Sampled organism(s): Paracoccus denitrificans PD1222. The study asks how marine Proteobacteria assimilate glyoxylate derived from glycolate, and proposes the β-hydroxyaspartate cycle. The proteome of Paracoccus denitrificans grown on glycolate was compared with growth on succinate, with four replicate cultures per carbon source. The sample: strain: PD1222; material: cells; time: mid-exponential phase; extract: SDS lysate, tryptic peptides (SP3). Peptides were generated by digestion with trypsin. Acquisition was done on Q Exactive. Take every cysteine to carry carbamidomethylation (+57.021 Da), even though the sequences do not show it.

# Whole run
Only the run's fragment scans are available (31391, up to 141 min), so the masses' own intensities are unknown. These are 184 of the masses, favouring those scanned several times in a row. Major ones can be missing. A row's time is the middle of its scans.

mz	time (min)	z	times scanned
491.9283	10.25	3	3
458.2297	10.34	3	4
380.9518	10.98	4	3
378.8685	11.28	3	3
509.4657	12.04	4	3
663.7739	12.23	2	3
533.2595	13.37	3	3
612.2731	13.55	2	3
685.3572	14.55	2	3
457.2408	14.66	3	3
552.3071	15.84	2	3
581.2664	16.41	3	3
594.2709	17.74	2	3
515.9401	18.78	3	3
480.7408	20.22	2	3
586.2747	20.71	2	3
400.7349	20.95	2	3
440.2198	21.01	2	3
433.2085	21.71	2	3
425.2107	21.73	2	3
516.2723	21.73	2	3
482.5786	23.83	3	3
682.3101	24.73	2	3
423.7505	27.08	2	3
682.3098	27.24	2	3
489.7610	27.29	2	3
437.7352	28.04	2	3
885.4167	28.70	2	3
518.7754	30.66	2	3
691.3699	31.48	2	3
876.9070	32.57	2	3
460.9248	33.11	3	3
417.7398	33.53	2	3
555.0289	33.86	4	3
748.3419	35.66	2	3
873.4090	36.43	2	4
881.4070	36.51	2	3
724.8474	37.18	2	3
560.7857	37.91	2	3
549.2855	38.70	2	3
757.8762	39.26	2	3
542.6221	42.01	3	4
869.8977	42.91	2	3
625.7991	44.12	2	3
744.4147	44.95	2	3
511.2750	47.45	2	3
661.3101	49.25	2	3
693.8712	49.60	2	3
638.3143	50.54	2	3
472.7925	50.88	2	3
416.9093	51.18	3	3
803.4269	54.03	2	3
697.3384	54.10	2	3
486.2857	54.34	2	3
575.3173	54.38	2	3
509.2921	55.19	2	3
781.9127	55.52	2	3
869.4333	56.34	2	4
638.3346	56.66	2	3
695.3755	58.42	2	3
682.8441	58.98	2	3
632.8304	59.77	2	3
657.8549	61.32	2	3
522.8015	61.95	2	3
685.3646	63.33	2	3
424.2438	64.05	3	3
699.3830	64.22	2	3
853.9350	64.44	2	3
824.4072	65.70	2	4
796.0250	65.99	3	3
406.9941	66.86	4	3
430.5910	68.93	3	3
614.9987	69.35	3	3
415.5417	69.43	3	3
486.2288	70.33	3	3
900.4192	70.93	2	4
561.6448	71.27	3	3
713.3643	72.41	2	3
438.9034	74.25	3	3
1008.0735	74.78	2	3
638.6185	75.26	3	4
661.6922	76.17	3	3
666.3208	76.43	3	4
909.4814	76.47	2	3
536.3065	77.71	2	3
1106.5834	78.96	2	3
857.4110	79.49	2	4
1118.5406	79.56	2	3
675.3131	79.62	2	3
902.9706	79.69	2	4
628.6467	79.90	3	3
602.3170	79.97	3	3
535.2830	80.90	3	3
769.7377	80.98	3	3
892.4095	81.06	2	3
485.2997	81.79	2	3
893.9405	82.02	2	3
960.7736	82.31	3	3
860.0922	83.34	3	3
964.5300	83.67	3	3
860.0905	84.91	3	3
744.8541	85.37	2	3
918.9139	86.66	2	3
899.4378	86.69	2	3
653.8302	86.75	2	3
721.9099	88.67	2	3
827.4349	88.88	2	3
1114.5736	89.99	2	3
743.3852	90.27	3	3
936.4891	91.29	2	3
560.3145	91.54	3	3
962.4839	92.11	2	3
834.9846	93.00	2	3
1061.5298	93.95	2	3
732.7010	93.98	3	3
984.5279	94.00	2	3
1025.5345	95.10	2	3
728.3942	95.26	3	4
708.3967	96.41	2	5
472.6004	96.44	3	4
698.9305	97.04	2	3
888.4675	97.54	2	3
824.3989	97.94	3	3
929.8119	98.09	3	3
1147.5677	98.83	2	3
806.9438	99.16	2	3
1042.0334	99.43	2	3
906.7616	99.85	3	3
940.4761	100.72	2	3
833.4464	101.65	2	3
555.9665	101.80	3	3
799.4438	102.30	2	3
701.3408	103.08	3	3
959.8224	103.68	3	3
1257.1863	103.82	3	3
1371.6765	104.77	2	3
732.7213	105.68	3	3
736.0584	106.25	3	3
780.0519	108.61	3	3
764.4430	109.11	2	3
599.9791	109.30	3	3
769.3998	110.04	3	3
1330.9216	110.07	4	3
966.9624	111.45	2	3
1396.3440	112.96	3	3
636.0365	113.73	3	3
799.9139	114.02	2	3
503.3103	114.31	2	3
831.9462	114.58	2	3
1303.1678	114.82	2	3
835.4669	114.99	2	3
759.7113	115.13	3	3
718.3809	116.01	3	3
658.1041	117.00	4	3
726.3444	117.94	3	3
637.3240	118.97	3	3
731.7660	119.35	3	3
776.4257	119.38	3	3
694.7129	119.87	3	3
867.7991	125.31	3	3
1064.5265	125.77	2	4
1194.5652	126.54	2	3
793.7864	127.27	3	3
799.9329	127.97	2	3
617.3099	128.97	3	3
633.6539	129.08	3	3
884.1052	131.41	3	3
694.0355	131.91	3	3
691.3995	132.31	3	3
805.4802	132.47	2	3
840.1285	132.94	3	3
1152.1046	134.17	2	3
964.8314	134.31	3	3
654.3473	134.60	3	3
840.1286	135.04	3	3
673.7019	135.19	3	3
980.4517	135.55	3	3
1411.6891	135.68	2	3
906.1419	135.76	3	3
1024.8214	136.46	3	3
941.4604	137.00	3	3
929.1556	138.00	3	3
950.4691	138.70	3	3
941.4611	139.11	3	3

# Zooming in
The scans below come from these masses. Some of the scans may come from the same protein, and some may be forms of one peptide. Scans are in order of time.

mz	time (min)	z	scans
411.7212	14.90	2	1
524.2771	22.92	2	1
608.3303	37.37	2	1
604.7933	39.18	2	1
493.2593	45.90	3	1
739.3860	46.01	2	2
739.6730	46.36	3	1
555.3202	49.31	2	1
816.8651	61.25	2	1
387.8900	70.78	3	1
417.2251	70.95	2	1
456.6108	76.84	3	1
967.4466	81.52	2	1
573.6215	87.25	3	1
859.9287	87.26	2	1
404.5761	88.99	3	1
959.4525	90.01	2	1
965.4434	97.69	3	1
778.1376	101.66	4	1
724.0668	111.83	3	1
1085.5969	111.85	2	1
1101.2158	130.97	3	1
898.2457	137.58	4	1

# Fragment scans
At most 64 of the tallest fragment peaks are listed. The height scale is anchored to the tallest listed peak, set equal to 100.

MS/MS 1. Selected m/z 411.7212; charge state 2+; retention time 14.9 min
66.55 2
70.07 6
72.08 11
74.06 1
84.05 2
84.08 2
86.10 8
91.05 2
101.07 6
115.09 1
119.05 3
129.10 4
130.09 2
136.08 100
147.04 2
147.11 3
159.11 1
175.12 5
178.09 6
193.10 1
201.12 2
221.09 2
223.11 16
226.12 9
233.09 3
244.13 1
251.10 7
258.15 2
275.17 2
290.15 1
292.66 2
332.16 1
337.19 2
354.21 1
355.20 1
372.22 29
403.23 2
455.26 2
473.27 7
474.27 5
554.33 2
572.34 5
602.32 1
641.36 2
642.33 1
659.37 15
First choice: YSVTPQK, probability 99%
From: Glutamine synthetase (Pden_4462, A1BAI2)
Assignments:
Imm-Y: 136.08
y3: 372.22
a2: 223.11
y6: 659.37
Imm-V: 72.08
internal PQ: 226.12
y4: 473.27
b2: 251.10
Imm-P: 70.07
Imm-Q: 101.07
y5: 572.34
y1-H2O: 129.10
y1: 147.11
b2-H2O: 233.09
Imm-K-NH3: 84.08
Imm-Q-NH3: 84.05
y2-NH3: 258.15
y1-NH3: 130.09
y2: 275.17
internal VT: 201.12
y5-H2O: 554.33
y4-H2O: 455.26
y6-H2O: 641.36
Imm-T: 74.06
y3-H2O: 354.21
b3-H2O: 332.16
y3-NH3: 355.20

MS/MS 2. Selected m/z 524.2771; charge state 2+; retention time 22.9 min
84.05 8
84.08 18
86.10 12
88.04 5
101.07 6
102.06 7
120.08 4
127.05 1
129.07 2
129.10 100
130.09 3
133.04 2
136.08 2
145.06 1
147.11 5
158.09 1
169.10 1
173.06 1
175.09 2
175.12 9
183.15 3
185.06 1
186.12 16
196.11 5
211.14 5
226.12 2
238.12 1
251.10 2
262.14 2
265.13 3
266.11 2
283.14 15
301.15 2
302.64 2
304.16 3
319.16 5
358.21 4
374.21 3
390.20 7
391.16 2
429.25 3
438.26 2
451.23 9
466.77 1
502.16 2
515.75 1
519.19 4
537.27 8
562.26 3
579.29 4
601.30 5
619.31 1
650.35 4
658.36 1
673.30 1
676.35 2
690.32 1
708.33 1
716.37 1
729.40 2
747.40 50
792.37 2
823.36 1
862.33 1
First choice: DGKPLFAGDK, probability 99%
From: Glutamine synthetase (Pden_4462, A1BAI2)
Assignments:
y1-H2O: 129.10
y7: 747.40
Imm-K-NH3: 84.08
b3-H2O: 283.14
Imm-L/I: 86.10
b9^2+: 451.23
y5: 537.27
y4: 390.20
a1: 88.04
y1: 147.11
y3: 319.16
internal PLFAGD: 601.30
internal PLF: 358.21
Imm-F: 120.08
y6: 650.35
y1-NH3: 130.09
y7^2+: 374.21
y8-H2O^2+: 429.25
b3: 301.15
y8^2+: 438.26
b7: 729.40
internal FAGD: 391.16
y2: 262.14
y9^2+: 466.77
b6: 658.36
b2: 173.06
a2: 145.06

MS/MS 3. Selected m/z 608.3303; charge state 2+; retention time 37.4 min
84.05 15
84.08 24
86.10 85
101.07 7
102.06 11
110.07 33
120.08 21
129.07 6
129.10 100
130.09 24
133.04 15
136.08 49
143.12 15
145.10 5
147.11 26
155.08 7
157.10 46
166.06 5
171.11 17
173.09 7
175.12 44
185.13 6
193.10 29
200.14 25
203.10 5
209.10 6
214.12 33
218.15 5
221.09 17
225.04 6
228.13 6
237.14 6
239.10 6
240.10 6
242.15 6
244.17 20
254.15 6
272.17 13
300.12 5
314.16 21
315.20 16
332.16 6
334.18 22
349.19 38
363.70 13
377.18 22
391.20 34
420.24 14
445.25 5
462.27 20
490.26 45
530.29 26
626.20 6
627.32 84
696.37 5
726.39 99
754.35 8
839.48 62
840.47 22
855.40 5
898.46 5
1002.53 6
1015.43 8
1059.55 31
First choice: GVGYIVHVSER, probability 99%
From: Holliday junction branch migration complex subunit RuvA (ruvA, A1AZW3)
Assignments:
a2: 129.10
b7: 726.39
Imm-L/I: 86.10
y5: 627.32
y7: 839.48
Imm-Y: 136.08
b2: 157.10
b5: 490.26
y1: 175.12
a4: 349.19
y3: 391.20
b3: 214.12
Imm-H: 110.07
y9: 1059.55
internal GY-CO: 193.10
y9^2+: 530.29
internal GYI: 334.18
b4: 377.18
y5^2+: 314.16
a5: 462.27
internal GY: 221.09
Imm-E-H2O: 84.05
y7^2+: 420.24
b7^2+: 363.70
Imm-E: 102.06
internal VH: 237.14
y8: 1002.53

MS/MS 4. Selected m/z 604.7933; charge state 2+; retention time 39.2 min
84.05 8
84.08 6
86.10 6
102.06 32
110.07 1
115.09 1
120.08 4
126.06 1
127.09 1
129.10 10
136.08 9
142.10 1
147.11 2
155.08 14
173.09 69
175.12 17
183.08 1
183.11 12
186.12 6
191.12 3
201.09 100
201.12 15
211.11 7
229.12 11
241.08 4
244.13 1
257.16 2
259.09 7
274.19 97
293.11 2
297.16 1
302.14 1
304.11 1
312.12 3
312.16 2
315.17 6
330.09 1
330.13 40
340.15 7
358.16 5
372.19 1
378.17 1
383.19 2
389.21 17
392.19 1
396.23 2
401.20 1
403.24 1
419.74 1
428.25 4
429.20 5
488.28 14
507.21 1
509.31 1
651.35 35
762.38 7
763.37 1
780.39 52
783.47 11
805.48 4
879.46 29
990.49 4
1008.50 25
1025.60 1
First choice: AEEVEYVDVR, probability 99%
From: Glutamine synthetase (Pden_4462, A1BAI2)
Assignments:
b2: 201.09
y2: 274.19
a2: 173.09
y6: 780.39
b3: 330.13
y5: 651.35
Imm-E: 102.06
y7: 879.46
y8: 1008.50
y3: 389.21
y1: 175.12
internal EV-CO: 201.12
y4: 488.28
internal EV: 229.12
Imm-Y: 136.08
Imm-E-H2O: 84.05
internal EEV-H2O: 340.15
internal EE: 259.09
internal EV-H2O: 211.11
y6-H2O: 762.38
internal EEV: 358.16
b4: 429.20
y8-H2O: 990.49
internal EE-H2O: 241.08
b3-H2O: 312.12
internal EY: 293.11
y2-NH3: 257.16
y6-NH3: 763.37
b2-H2O: 183.08
y3-NH3: 372.19
internal EYVD: 507.21
a3: 302.14
internal YVD: 378.17
a4: 401.20

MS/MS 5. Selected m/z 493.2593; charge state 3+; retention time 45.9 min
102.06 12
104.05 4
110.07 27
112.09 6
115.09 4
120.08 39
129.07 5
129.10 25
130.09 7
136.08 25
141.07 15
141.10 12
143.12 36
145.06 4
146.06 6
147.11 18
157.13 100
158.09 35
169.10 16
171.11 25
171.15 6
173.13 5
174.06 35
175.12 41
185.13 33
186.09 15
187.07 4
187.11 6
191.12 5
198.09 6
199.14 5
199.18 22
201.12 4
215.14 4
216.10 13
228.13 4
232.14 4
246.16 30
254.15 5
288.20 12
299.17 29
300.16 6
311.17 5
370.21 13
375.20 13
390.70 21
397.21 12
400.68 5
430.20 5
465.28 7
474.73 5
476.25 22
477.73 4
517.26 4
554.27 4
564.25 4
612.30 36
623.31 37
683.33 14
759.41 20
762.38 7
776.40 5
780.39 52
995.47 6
First choice: ALNALTNPATNSYK, probability 99%
From: Glutamine synthetase (Pden_4462, A1BAI2)
Assignments:
a2: 157.13
y7: 780.39
y5: 612.30
b2: 185.13
b3: 299.17
y1-H2O: 129.10
Imm-Y: 136.08
y7^2+: 390.70
y1: 147.11
y6: 683.33
b4: 370.21
y3: 397.21
b5-H2O: 465.28
y7-H2O: 762.38
y1-NH3: 130.09
y9: 995.47

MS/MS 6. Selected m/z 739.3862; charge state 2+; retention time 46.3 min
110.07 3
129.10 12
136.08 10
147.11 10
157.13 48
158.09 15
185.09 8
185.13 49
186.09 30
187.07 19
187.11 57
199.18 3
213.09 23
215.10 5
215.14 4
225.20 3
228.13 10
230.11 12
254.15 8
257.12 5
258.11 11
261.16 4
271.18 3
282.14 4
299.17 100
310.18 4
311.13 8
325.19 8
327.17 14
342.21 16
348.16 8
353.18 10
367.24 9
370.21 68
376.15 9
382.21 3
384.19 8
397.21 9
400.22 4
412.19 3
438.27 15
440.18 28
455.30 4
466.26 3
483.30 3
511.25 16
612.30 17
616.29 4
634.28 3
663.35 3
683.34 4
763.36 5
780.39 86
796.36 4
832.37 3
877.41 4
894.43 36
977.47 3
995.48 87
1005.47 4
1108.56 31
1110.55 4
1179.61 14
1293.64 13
Same neutral mass as scan 5, at another charge and at about the same time. Shared peaks include scan 5's b3, b4, y1, y3, y5, y6, y7 and y9.
First choice: ALNALTNPATNSYK, probability 99%
From: Glutamine synthetase (Pden_4462, A1BAI2)
Assignments:
b3: 299.17
y9: 995.48
y7: 780.39
b4: 370.21
b2: 185.13
a2: 157.13
y8: 894.43
y10: 1108.56
internal NA: 186.09
y5: 612.30
a4: 342.21
y4: 511.25
internal NA-CO: 158.09
y11: 1179.61
y12: 1293.64
y1-H2O: 129.10
internal LN: 228.13
Imm-Y: 136.08
b4-NH3: 353.18
y1: 147.11
y3: 397.21
internal TNPA: 384.19
y7-NH3: 763.36
internal NALT: 400.22
y6: 683.34
y2: 310.18
a5: 455.30
b3-NH3: 282.14
y8-NH3: 877.41
internal LT: 215.14
b5: 483.30
b5-NH3: 466.26
y9-H2O: 977.47
internal PATNSY: 634.28
a3: 271.18

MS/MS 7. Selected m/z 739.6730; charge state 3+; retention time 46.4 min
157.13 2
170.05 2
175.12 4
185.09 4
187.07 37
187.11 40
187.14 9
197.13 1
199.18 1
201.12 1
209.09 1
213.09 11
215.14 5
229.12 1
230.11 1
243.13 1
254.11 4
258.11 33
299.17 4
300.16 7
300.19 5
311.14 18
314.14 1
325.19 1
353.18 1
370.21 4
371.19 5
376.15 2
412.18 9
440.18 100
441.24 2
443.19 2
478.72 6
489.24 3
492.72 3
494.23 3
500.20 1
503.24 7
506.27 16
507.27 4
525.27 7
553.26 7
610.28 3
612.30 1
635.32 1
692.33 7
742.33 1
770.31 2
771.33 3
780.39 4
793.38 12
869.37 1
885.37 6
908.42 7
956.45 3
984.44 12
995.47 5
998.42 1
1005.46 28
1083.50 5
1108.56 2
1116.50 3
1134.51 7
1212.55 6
First choice: TLCVHCNVVEPDTGEPYAR, probability 99%
From: Glutamine synthetase (Pden_4462, A1BAI2)
Assignments:
y9: 1005.46
y4: 506.27
y7: 793.38
b8: 984.44
a2: 187.14
y9^2+: 503.24
y8: 908.42
y10: 1134.51
y6: 692.33
b7: 885.37
b10: 1212.55
b9: 1083.50
b2: 215.14
y1: 175.12
y10-H2O: 1116.50
y4-NH3: 489.24
b8^2+: 492.72
a8: 956.45
y9-H2O^2+: 494.23
b6: 771.33
b7^2+: 443.19
internal PDT: 314.14
b2-H2O: 197.13
internal PDTGE: 500.20
y5: 635.32
Further peaks fit a co-eluting peptide: ALNALTNPATNSYK [z=2] - b3 299.17, b4 370.21, y5 612.30, y7 780.39, y9 995.47

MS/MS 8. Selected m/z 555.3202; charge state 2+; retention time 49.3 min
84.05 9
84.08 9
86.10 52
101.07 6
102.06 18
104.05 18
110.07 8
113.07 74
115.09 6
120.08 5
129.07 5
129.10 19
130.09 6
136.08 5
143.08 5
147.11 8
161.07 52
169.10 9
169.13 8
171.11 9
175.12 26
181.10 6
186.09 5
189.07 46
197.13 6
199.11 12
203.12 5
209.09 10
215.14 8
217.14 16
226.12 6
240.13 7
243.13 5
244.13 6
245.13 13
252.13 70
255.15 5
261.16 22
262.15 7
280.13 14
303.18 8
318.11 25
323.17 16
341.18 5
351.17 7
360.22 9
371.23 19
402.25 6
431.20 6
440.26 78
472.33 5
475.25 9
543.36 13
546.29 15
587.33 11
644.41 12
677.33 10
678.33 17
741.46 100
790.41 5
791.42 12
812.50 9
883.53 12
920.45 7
First choice: EPAAPTAALIR, probability 99%
From: Holliday junction branch migration complex subunit RuvA (ruvA, A1AZW3)
Assignments:
y7: 741.46
Imm-L/I: 86.10
y1: 175.12
y7^2+: 371.23
a1: 102.06
b3-H2O: 280.13
y5: 543.36
y6: 644.41
y9: 883.53
a2: 199.11
b2-H2O: 209.09
y8: 812.50
Imm-E-H2O: 84.05
internal PAA: 240.13
b4-H2O: 351.17
internal TAA: 244.13
internal TAA-H2O: 226.12
y4: 472.33
internal AAPT: 341.18
Further peaks fit a co-eluting peptide: GMELMADVNK [z=2] - y1 147.11, b2 189.07, y2 261.16, b3 318.11, y3 360.22, b4 431.20, y4 475.25, y5 546.29, y6 677.33, y7 790.41

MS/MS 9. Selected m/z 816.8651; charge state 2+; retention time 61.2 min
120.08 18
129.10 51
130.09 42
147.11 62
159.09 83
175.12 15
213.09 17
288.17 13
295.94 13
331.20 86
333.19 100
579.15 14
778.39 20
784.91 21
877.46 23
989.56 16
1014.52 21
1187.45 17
First choice: GDNGSGMHVNMSIWK, probability 90%
From: Glutamine synthetase (Pden_4462, A1BAI2)
Assignments:
y2: 333.19
Imm-W: 159.09
y1: 147.11
y1-H2O: 129.10
y1-NH3: 130.09
y7: 877.46
y8: 1014.52
y6: 778.39
b12: 1187.45

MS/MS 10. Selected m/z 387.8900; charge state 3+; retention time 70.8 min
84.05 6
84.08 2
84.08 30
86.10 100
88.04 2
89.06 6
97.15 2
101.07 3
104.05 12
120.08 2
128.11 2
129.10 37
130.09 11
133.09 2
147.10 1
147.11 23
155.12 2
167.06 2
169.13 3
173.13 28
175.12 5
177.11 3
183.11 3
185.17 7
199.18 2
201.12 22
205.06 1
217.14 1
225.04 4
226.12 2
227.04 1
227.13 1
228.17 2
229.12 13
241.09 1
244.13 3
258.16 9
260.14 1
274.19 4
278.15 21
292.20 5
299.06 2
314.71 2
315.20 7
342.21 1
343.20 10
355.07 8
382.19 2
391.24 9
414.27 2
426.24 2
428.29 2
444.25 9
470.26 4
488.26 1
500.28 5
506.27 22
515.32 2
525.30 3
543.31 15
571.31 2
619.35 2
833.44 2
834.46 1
First choice: TVKDVLDLMK, probability 99%
From: Glutamine synthetase (Pden_4462, A1BAI2)
Assignments:
Imm-L/I: 86.10
y1-H2O: 129.10
Imm-K-NH3: 84.08
a2: 173.13
y1: 147.11
b2: 201.12
y4: 506.27
y2: 278.15
b5: 543.31
internal LD: 229.12
Imm-M: 104.05
y1-NH3: 130.09
internal VKD: 343.20
y3: 391.24
b4: 444.25
b2-H2O: 183.11
internal KD: 244.13
b5-H2O: 525.30
Imm-D: 88.04
y5: 619.35
internal VK: 228.17
y7: 833.44
a5: 515.32
b4-H2O: 426.24
y4-H2O: 488.26
internal LDL: 342.21
y2-H2O: 260.14

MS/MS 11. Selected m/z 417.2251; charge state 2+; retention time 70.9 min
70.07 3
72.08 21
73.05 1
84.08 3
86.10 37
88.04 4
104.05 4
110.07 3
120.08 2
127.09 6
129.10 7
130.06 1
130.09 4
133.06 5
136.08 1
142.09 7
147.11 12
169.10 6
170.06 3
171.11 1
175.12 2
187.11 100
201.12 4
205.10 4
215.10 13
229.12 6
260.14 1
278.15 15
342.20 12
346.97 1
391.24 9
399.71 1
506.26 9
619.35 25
Compared with scan 10, this peptide measures about 328.21 Da lighter. Shared peaks include that scan's y1, y2, y3, y4 and y5. Moved by the same mass: scan 10's b5 to 215.10 (b2 here).
First choice: DVLDLMK, probability 99%
From: Glutamine synthetase (Pden_4462, A1BAI2)
Assignments:
a2: 187.11
Imm-L/I: 86.10
y5: 619.35
Imm-V: 72.08
y2: 278.15
b2: 215.10
internal LDL: 342.20
y1: 147.11
y4: 506.26
y3: 391.24
y1-H2O: 129.10
internal LD: 229.12
y1-NH3: 130.09
Imm-M: 104.05
internal LD-CO: 201.12
a1: 88.04
Imm-K-NH3: 84.08
y2-H2O: 260.14

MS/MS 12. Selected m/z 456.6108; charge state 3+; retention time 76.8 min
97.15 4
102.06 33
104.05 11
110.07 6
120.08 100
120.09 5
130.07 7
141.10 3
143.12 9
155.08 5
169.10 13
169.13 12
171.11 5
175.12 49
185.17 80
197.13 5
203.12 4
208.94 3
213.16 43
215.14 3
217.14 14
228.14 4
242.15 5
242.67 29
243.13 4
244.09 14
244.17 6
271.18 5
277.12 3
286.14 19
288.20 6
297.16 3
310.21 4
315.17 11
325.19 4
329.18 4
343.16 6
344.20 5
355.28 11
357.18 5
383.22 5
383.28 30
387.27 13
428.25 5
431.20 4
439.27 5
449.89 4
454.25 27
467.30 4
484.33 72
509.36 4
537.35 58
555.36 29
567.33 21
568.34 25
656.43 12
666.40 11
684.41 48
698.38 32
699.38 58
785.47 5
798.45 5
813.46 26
First choice: RLIPGFEAPVLR, probability 99%
From: Glutamine synthetase (Pden_4462, A1BAI2)
Assignments:
Imm-F: 120.08
internal VL-CO: 185.17
y4: 484.33
b5: 537.35
y1: 175.12
b6: 684.41
internal VL: 213.16
Imm-E: 102.06
b3: 383.28
y5: 555.36
y4^2+: 242.67
b7: 813.46
y3: 387.27
internal AP: 169.10
a6: 656.43
internal PV-CO: 169.13
a3: 355.28
y2: 288.20
y2-NH3: 271.18
internal PV: 197.13
internal PG: 155.08
internal PGFE: 431.20
y4-NH3: 467.30
a5: 509.36
internal PVL: 310.21
internal FE: 277.12
internal AP-CO: 141.10

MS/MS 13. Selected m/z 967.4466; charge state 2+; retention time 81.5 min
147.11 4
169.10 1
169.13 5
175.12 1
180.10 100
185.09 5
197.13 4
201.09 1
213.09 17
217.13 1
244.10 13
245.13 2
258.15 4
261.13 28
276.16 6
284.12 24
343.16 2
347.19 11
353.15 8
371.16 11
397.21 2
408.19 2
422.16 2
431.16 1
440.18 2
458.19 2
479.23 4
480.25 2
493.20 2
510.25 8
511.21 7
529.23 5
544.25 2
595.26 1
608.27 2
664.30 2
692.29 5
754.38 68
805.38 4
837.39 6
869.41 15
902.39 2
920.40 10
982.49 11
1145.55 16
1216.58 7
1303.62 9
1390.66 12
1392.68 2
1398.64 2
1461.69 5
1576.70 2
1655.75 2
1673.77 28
First choice: LM(+15.99)PDASSAYIDPFYAEK, probability 99%
From: Glutamine synthetase (Pden_4462, A1BAI2)
Assignments:
y6: 754.38
b2: 261.13
y15: 1673.77
internal PDA: 284.12
internal PD: 213.09
y9: 1145.55
y7: 869.41
y12: 1390.66
y8: 982.49
y3: 347.19
internal PDAS: 371.16
y11: 1303.62
y4: 510.25
y10: 1216.58
y15^2+: 837.39
y2: 276.16
y13: 1461.69
internal PDASSA: 529.23
internal PD-CO: 185.09
y2-H2O: 258.15
internal PFYA: 479.23
b2-CH4SO: 197.13
y1: 147.11
y15-H2O: 1655.75
b5: 544.25
internal PFY: 408.19
internal PFYAE: 608.27
y14: 1576.70
internal PDASS: 458.19
internal PF: 245.13
b5-CH4SO: 480.25
y16-NH3^2+: 902.39
internal M(+15.99)PDA: 431.16
internal AE: 201.09
internal PF-CO: 217.13

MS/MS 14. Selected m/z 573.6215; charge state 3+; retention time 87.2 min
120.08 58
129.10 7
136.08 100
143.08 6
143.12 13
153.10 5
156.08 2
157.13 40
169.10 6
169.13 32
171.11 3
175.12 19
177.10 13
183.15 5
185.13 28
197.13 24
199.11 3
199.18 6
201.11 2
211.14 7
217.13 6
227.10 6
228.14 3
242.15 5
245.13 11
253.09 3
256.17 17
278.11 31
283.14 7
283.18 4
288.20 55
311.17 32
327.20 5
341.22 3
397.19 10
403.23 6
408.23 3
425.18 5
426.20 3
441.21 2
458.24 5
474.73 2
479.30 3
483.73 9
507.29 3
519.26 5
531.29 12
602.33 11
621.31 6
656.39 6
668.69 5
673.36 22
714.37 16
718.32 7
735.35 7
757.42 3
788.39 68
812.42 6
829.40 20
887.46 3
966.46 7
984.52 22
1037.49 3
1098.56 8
First choice: GGYFPVNPVDAAQDIR, probability 99%
From: Glutamine synthetase (Pden_4462, A1BAI2)
Assignments:
Imm-Y: 136.08
y7: 788.39
Imm-F: 120.08
y2: 288.20
internal PV-CO: 169.13
internal PVN: 311.17
b3: 278.11
internal PV: 197.13
y9: 984.52
y6: 673.36
y1: 175.12
y4: 531.29
internal FP: 245.13
y5: 602.33
a4: 397.19
y10: 1098.56
b7: 735.35
b7-NH3: 718.32
internal FP-CO: 217.13
internal AA: 143.08
y3: 403.23
b6: 621.31
internal FPVN: 458.24
b4: 425.18
y8: 887.46
internal PVNP: 408.23
internal PVNPV: 507.29
internal NPVD: 426.20

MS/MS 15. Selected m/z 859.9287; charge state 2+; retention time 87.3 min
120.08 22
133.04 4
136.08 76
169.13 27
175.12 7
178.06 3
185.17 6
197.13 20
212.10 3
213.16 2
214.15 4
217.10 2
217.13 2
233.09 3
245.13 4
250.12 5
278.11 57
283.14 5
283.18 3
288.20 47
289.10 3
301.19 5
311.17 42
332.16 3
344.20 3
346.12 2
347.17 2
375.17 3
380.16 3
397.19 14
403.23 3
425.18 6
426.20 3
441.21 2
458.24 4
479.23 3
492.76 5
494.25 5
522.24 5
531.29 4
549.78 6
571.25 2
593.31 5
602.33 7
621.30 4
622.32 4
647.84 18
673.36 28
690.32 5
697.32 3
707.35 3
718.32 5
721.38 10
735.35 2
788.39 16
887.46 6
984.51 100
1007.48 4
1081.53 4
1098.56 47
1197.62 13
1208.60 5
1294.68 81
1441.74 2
The same neutral mass as scan 14, in a different charge state and at about the same time. Recurring here: that scan's y3, y4, y5, y6, y7, y8, y9 and y10.
First choice: GGYFPVNPVDAAQDIR, probability 99%
From: Glutamine synthetase (Pden_4462, A1BAI2)
Assignments:
y9: 984.51
y12: 1294.68
Imm-Y: 136.08
b3: 278.11
y2: 288.20
y10: 1098.56
internal PVN: 311.17
y6: 673.36
internal PV-CO: 169.13
Imm-F: 120.08
internal PV: 197.13
y12^2+: 647.84
y7: 788.39
a4: 397.19
y11: 1197.62
y13^2+: 721.38
y1: 175.12
y5: 602.33
y8: 887.46
y10^2+: 549.78
b4: 425.18
y9^2+: 492.76
a3: 250.12
b7-NH3: 718.32
a6: 593.31
b6: 621.30
internal FPVN: 458.24
internal FP: 245.13
internal PVNPVD: 622.32
y4: 531.29
y10-NH3: 1081.53
y3: 403.23
a7: 707.35
internal NP: 212.10
internal FPV: 344.20
internal NPVD: 426.20
internal FP-CO: 217.13
b7: 735.35
y13: 1441.74

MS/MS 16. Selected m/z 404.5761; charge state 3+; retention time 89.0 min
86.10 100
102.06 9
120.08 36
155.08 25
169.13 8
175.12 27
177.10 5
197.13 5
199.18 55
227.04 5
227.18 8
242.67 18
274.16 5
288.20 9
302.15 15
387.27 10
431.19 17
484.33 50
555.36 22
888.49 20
Relative to scan 12, the neutral mass is about 156.10 Da lighter. Recurring here: scan 12's y1, y2, y3, y4, y4^2+ and y5. Shifted by that mass: that scan's b3 to 227.18 (b2 here).
First choice: LIPGFEAPVLR, probability 99%
From: Glutamine synthetase (Pden_4462, A1BAI2)
Assignments:
Imm-L/I: 86.10
a2: 199.18
y4: 484.33
Imm-F: 120.08
y1: 175.12
internal PG: 155.08
y5: 555.36
y8: 888.49
y4^2+: 242.67
internal PGFE: 431.19
internal PGF: 302.15
y3: 387.27
y2: 288.20
Imm-E: 102.06
b2: 227.18
internal PV-CO: 169.13
internal PV: 197.13

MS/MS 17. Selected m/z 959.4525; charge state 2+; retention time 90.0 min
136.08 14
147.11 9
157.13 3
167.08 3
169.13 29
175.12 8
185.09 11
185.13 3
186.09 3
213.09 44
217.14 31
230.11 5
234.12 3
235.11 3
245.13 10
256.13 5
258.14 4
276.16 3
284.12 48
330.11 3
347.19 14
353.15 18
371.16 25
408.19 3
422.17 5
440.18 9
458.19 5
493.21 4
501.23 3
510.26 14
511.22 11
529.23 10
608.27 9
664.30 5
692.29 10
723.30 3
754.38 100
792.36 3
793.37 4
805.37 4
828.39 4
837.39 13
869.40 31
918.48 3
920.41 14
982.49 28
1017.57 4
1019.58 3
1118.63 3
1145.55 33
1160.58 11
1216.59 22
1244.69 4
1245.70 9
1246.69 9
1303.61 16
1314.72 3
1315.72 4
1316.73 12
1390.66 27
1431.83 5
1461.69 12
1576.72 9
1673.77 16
Compared with scan 13, this peptide measures about 15.99 Da lighter. Shared peaks include scan 13's y9, y10, y11, y12, y13, y14, y15 and y15^2+. Moved by the same mass: that scan's b2 to 245.13.
First choice: LMPDASSAYIDPFYAEK, probability 99%
From: Glutamine synthetase (Pden_4462, A1BAI2)
Assignments:
y6: 754.38
internal PDA: 284.12
internal PD: 213.09
y9: 1145.55
y7: 869.40
a2: 217.14
y8: 982.49
y12: 1390.66
internal PDAS: 371.16
y10: 1216.59
y15: 1673.77
y11: 1303.61
Imm-Y: 136.08
y3: 347.19
y4: 510.26
y15^2+: 837.39
y13: 1461.69
internal PD-CO: 185.09
internal FYAE: 511.22
b2: 245.13
internal PDASSA: 529.23
y14: 1576.72
internal PFYAE: 608.27
y1: 147.11
internal PDASS: 458.19
y15-H2O^2+: 828.39
y2-H2O: 258.14
y2: 276.16
internal PFY: 408.19
internal AY: 235.11

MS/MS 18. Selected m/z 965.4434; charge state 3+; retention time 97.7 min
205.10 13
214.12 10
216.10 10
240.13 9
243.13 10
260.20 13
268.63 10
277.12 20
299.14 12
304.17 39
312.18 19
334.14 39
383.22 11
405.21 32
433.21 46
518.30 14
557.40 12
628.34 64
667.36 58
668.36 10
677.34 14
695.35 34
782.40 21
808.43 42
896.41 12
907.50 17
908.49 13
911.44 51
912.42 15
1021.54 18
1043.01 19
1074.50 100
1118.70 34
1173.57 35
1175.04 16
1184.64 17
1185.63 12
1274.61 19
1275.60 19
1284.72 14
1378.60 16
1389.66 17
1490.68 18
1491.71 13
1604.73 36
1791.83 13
First choice: VGFEIDSVDAAWNTDTVYEDGNLAHR, probability 99%
From: Glutamine synthetase (Pden_4462, A1BAI2)
Assignments:
y9: 1074.50
y6: 667.36
y8: 911.44
b4: 433.21
b3: 304.17
internal GFE: 334.14
y14: 1604.73
y10: 1173.57
a4: 405.21
y7: 782.40
internal FE: 277.12
y11: 1274.61
y2: 312.18
y13: 1490.68
y12: 1389.66
y21^2+: 1175.04
internal GF: 205.10
y3: 383.22
internal NT: 216.10
internal EI: 243.13
Further peaks fit a co-eluting peptide: LHASAGSALVNPSYYELYADDAYTVGNSGLKPEINR [z=4] - b8 695.35, b9 808.43, b10 907.50, b11 1021.54, y11 1184.64

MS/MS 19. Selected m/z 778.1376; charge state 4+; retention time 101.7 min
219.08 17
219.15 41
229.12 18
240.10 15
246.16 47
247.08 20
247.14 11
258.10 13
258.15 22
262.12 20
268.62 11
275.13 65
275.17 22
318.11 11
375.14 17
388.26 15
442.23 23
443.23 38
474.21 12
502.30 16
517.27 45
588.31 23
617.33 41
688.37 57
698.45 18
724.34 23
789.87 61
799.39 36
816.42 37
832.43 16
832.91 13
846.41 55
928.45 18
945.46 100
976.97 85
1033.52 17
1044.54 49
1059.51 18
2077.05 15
First choice: HHHEVATAQHELGMIFGGLVEQADNIQK, probability 90%
From: Glutamine synthetase (Pden_4462, A1BAI2)
Assignments:
y8: 945.46
b18^2+: 976.97
b2: 275.13
b14^2+: 789.87
y6: 688.37
b15^2+: 846.41
y9: 1044.54
y5: 617.33
y7: 816.42
y7-NH3: 799.39
b13^2+: 724.34
y2-NH3: 258.15
y2: 275.17
internal FGG: 262.12
internal EV: 229.12
y8-NH3: 928.45
b19^2+: 1033.52
y4: 502.30
y3: 388.26

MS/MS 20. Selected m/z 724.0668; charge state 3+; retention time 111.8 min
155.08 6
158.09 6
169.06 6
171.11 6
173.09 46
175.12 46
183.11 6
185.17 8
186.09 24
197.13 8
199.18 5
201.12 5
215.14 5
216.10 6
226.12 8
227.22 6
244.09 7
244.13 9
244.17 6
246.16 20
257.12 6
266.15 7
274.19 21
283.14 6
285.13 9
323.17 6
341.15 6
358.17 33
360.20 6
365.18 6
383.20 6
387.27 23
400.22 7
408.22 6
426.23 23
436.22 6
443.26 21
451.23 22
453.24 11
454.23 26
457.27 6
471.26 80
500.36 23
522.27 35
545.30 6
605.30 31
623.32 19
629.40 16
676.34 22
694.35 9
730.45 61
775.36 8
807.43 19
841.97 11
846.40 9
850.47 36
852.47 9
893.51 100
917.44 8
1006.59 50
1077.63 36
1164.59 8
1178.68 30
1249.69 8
First choice: TAANLPPAGQATALYTELLVR, probability 99%
From: Holliday junction branch migration complex subunit RuvA (ruvA, A1AZW3)
Assignments:
y7: 893.51
b5: 471.26
y6: 730.45
y8: 1006.59
y1: 175.12
b2: 173.09
y16^2+: 850.47
y9: 1077.63
internal PPAGQA: 522.27
b4: 358.17
y10: 1178.68
b5-NH3: 454.23
internal AN: 186.09
y3: 387.27
y4: 500.36
internal PPAGQ: 451.23
a5: 443.26
y2: 274.19
y5: 629.40
y16-NH3^2+: 841.97
b5-H2O: 453.24
b3: 244.13
b3-H2O: 226.12
b13: 1164.59
internal PPA: 266.15
internal AAN: 257.12
b2-H2O: 155.08
y1-NH3: 158.09
internal PPAG: 323.17
internal TELL: 457.27

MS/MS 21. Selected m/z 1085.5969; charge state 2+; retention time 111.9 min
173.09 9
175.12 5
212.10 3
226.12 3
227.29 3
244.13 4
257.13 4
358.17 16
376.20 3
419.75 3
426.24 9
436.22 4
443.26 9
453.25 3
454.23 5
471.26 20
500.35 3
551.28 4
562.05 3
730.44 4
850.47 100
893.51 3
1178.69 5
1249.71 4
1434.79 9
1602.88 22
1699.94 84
The same neutral mass as scan 20, in a different charge state and at about the same time. Shared peaks include that scan's b4, b5, y1, y4, y6, y7, y10 and y16^2+.
First choice: TAANLPPAGQATALYTELLVR, probability 99%
From: Holliday junction branch migration complex subunit RuvA (ruvA, A1AZW3)
Assignments:
y16^2+: 850.47
y16: 1699.94
y15: 1602.88
b5: 471.26
b4: 358.17
y13: 1434.79
a5: 443.26
b2: 173.09
b5-NH3: 454.23
y10: 1178.69
y1: 175.12
y11: 1249.71
internal AAN: 257.13
y6: 730.44
b3: 244.13
b6-NH3: 551.28
y7: 893.51
y4: 500.35
b3-H2O: 226.12
b5-H2O: 453.25

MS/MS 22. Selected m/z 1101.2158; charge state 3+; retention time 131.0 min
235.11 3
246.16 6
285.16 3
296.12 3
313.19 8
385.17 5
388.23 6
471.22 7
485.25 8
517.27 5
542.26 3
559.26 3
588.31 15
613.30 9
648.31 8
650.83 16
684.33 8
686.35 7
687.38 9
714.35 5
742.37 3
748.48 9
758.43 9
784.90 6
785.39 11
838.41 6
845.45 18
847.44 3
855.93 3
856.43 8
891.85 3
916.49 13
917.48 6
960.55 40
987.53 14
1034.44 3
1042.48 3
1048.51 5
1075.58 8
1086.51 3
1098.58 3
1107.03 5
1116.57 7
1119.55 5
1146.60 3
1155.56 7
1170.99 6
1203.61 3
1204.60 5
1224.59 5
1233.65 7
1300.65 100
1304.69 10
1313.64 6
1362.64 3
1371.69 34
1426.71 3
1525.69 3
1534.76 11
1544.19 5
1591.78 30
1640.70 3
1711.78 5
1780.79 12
First choice: AAPSSAQATADALSALGNLGYAPSEAASAVAEAAAR, probability 99%
From: Holliday junction branch migration complex subunit RuvA (ruvA, A1AZW3)
Assignments:
y14: 1300.65
y15: 1371.69
y17: 1591.78
y9: 845.45
y14^2+: 650.83
y6: 588.31
y11: 987.53
y10: 916.49
y16: 1534.76
b9: 785.39
y7: 687.38
y8: 758.43
b7: 613.30
b8: 684.33
b10: 856.43
y15^2+: 686.35
b13: 1155.56
internal PSSAQ: 471.22
y12: 1116.57
y4: 388.23
b10-H2O: 838.41
y2: 246.16
b15: 1313.64
y5: 517.27
b14-H2O: 1224.59
internal APSE: 385.17
internal YA: 235.11
internal LGN: 285.16
b12: 1042.48
b16: 1426.71
internal PSSAQA: 542.26
y13: 1203.61

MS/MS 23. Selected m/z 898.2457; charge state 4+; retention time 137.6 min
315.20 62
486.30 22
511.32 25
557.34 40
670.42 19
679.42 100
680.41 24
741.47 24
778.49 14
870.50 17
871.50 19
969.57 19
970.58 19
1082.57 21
First choice: DKAPAVMALGGALTVDPGPLPEVELVEAAVPAPVPAK, probability 60%
From: Holliday junction branch migration complex subunit RuvA (ruvA, A1AZW3), if the peptide is right
Assignments:
y7: 679.42
y3: 315.20
y5: 511.32
b12: 1082.57
y8: 778.49

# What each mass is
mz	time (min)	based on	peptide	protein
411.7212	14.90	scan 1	YSVTPQK	Glutamine synthetase (A1BAI2)
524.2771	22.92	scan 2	DGKPLFAGDK	Glutamine synthetase (A1BAI2)
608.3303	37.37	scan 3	GVGYIVHVSER	ruvA
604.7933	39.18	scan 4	AEEVEYVDVR	Glutamine synthetase (A1BAI2)
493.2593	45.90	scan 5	ALNALTNPATNSYK	Glutamine synthetase (A1BAI2)
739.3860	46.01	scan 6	ALNALTNPATNSYK	Glutamine synthetase (A1BAI2)
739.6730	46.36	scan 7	TLCVHCNVVEPDTGEPYAR	Glutamine synthetase (A1BAI2)
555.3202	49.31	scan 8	EPAAPTAALIR	ruvA
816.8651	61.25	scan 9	GDNGSGMHVNMSIWK	Glutamine synthetase (A1BAI2)
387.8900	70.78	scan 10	TVKDVLDLMK	Glutamine synthetase (A1BAI2)
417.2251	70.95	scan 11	DVLDLMK	Glutamine synthetase (A1BAI2)
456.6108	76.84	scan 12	RLIPGFEAPVLR	Glutamine synthetase (A1BAI2)
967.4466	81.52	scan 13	LM(+15.99)PDASSAYIDPFYAEK	Glutamine synthetase (A1BAI2)
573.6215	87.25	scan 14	GGYFPVNPVDAAQDIR	Glutamine synthetase (A1BAI2)
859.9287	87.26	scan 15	GGYFPVNPVDAAQDIR	Glutamine synthetase (A1BAI2)
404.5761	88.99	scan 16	LIPGFEAPVLR	Glutamine synthetase (A1BAI2)
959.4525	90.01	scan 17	LMPDASSAYIDPFYAEK	Glutamine synthetase (A1BAI2)
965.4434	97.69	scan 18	VGFEIDSVDAAWNTDTVYEDGNLAHR	Glutamine synthetase (A1BAI2)
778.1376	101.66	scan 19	HHHEVATAQHELGMIFGGLVEQADNIQK	Glutamine synthetase (A1BAI2)
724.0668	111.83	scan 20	TAANLPPAGQATALYTELLVR	ruvA
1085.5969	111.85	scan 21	TAANLPPAGQATALYTELLVR	ruvA
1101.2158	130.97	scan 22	AAPSSAQATADALSALGNLGYAPSEAASAVAEAAAR	ruvA
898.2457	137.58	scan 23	DKAPAVMALGGALTVDPGPLPEVELVEAAVPAPVPAK (uncertain)	ruvA, if the peptide is right

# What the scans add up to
- Scans 1, 2, 4, 5, 6, 7, 9, 10, 11, 12, 13, 14, 15, 16, 17, 18 and 19: 14 peptides of Glutamine synthetase (Pden_4462, A1BAI2). These scans cover residues 2-21, 68-103, 141-173, 178-193, 210-237, 262-286 and 307-332 of its 468 residues.
- Scans 3, 8, 20, 21 and 22: 4 peptides of Holliday junction branch migration complex subunit RuvA (ruvA, A1AZW3). These scans cover residues 23-54 and 167-213 of its 223 residues. Scan 23 may belong here too.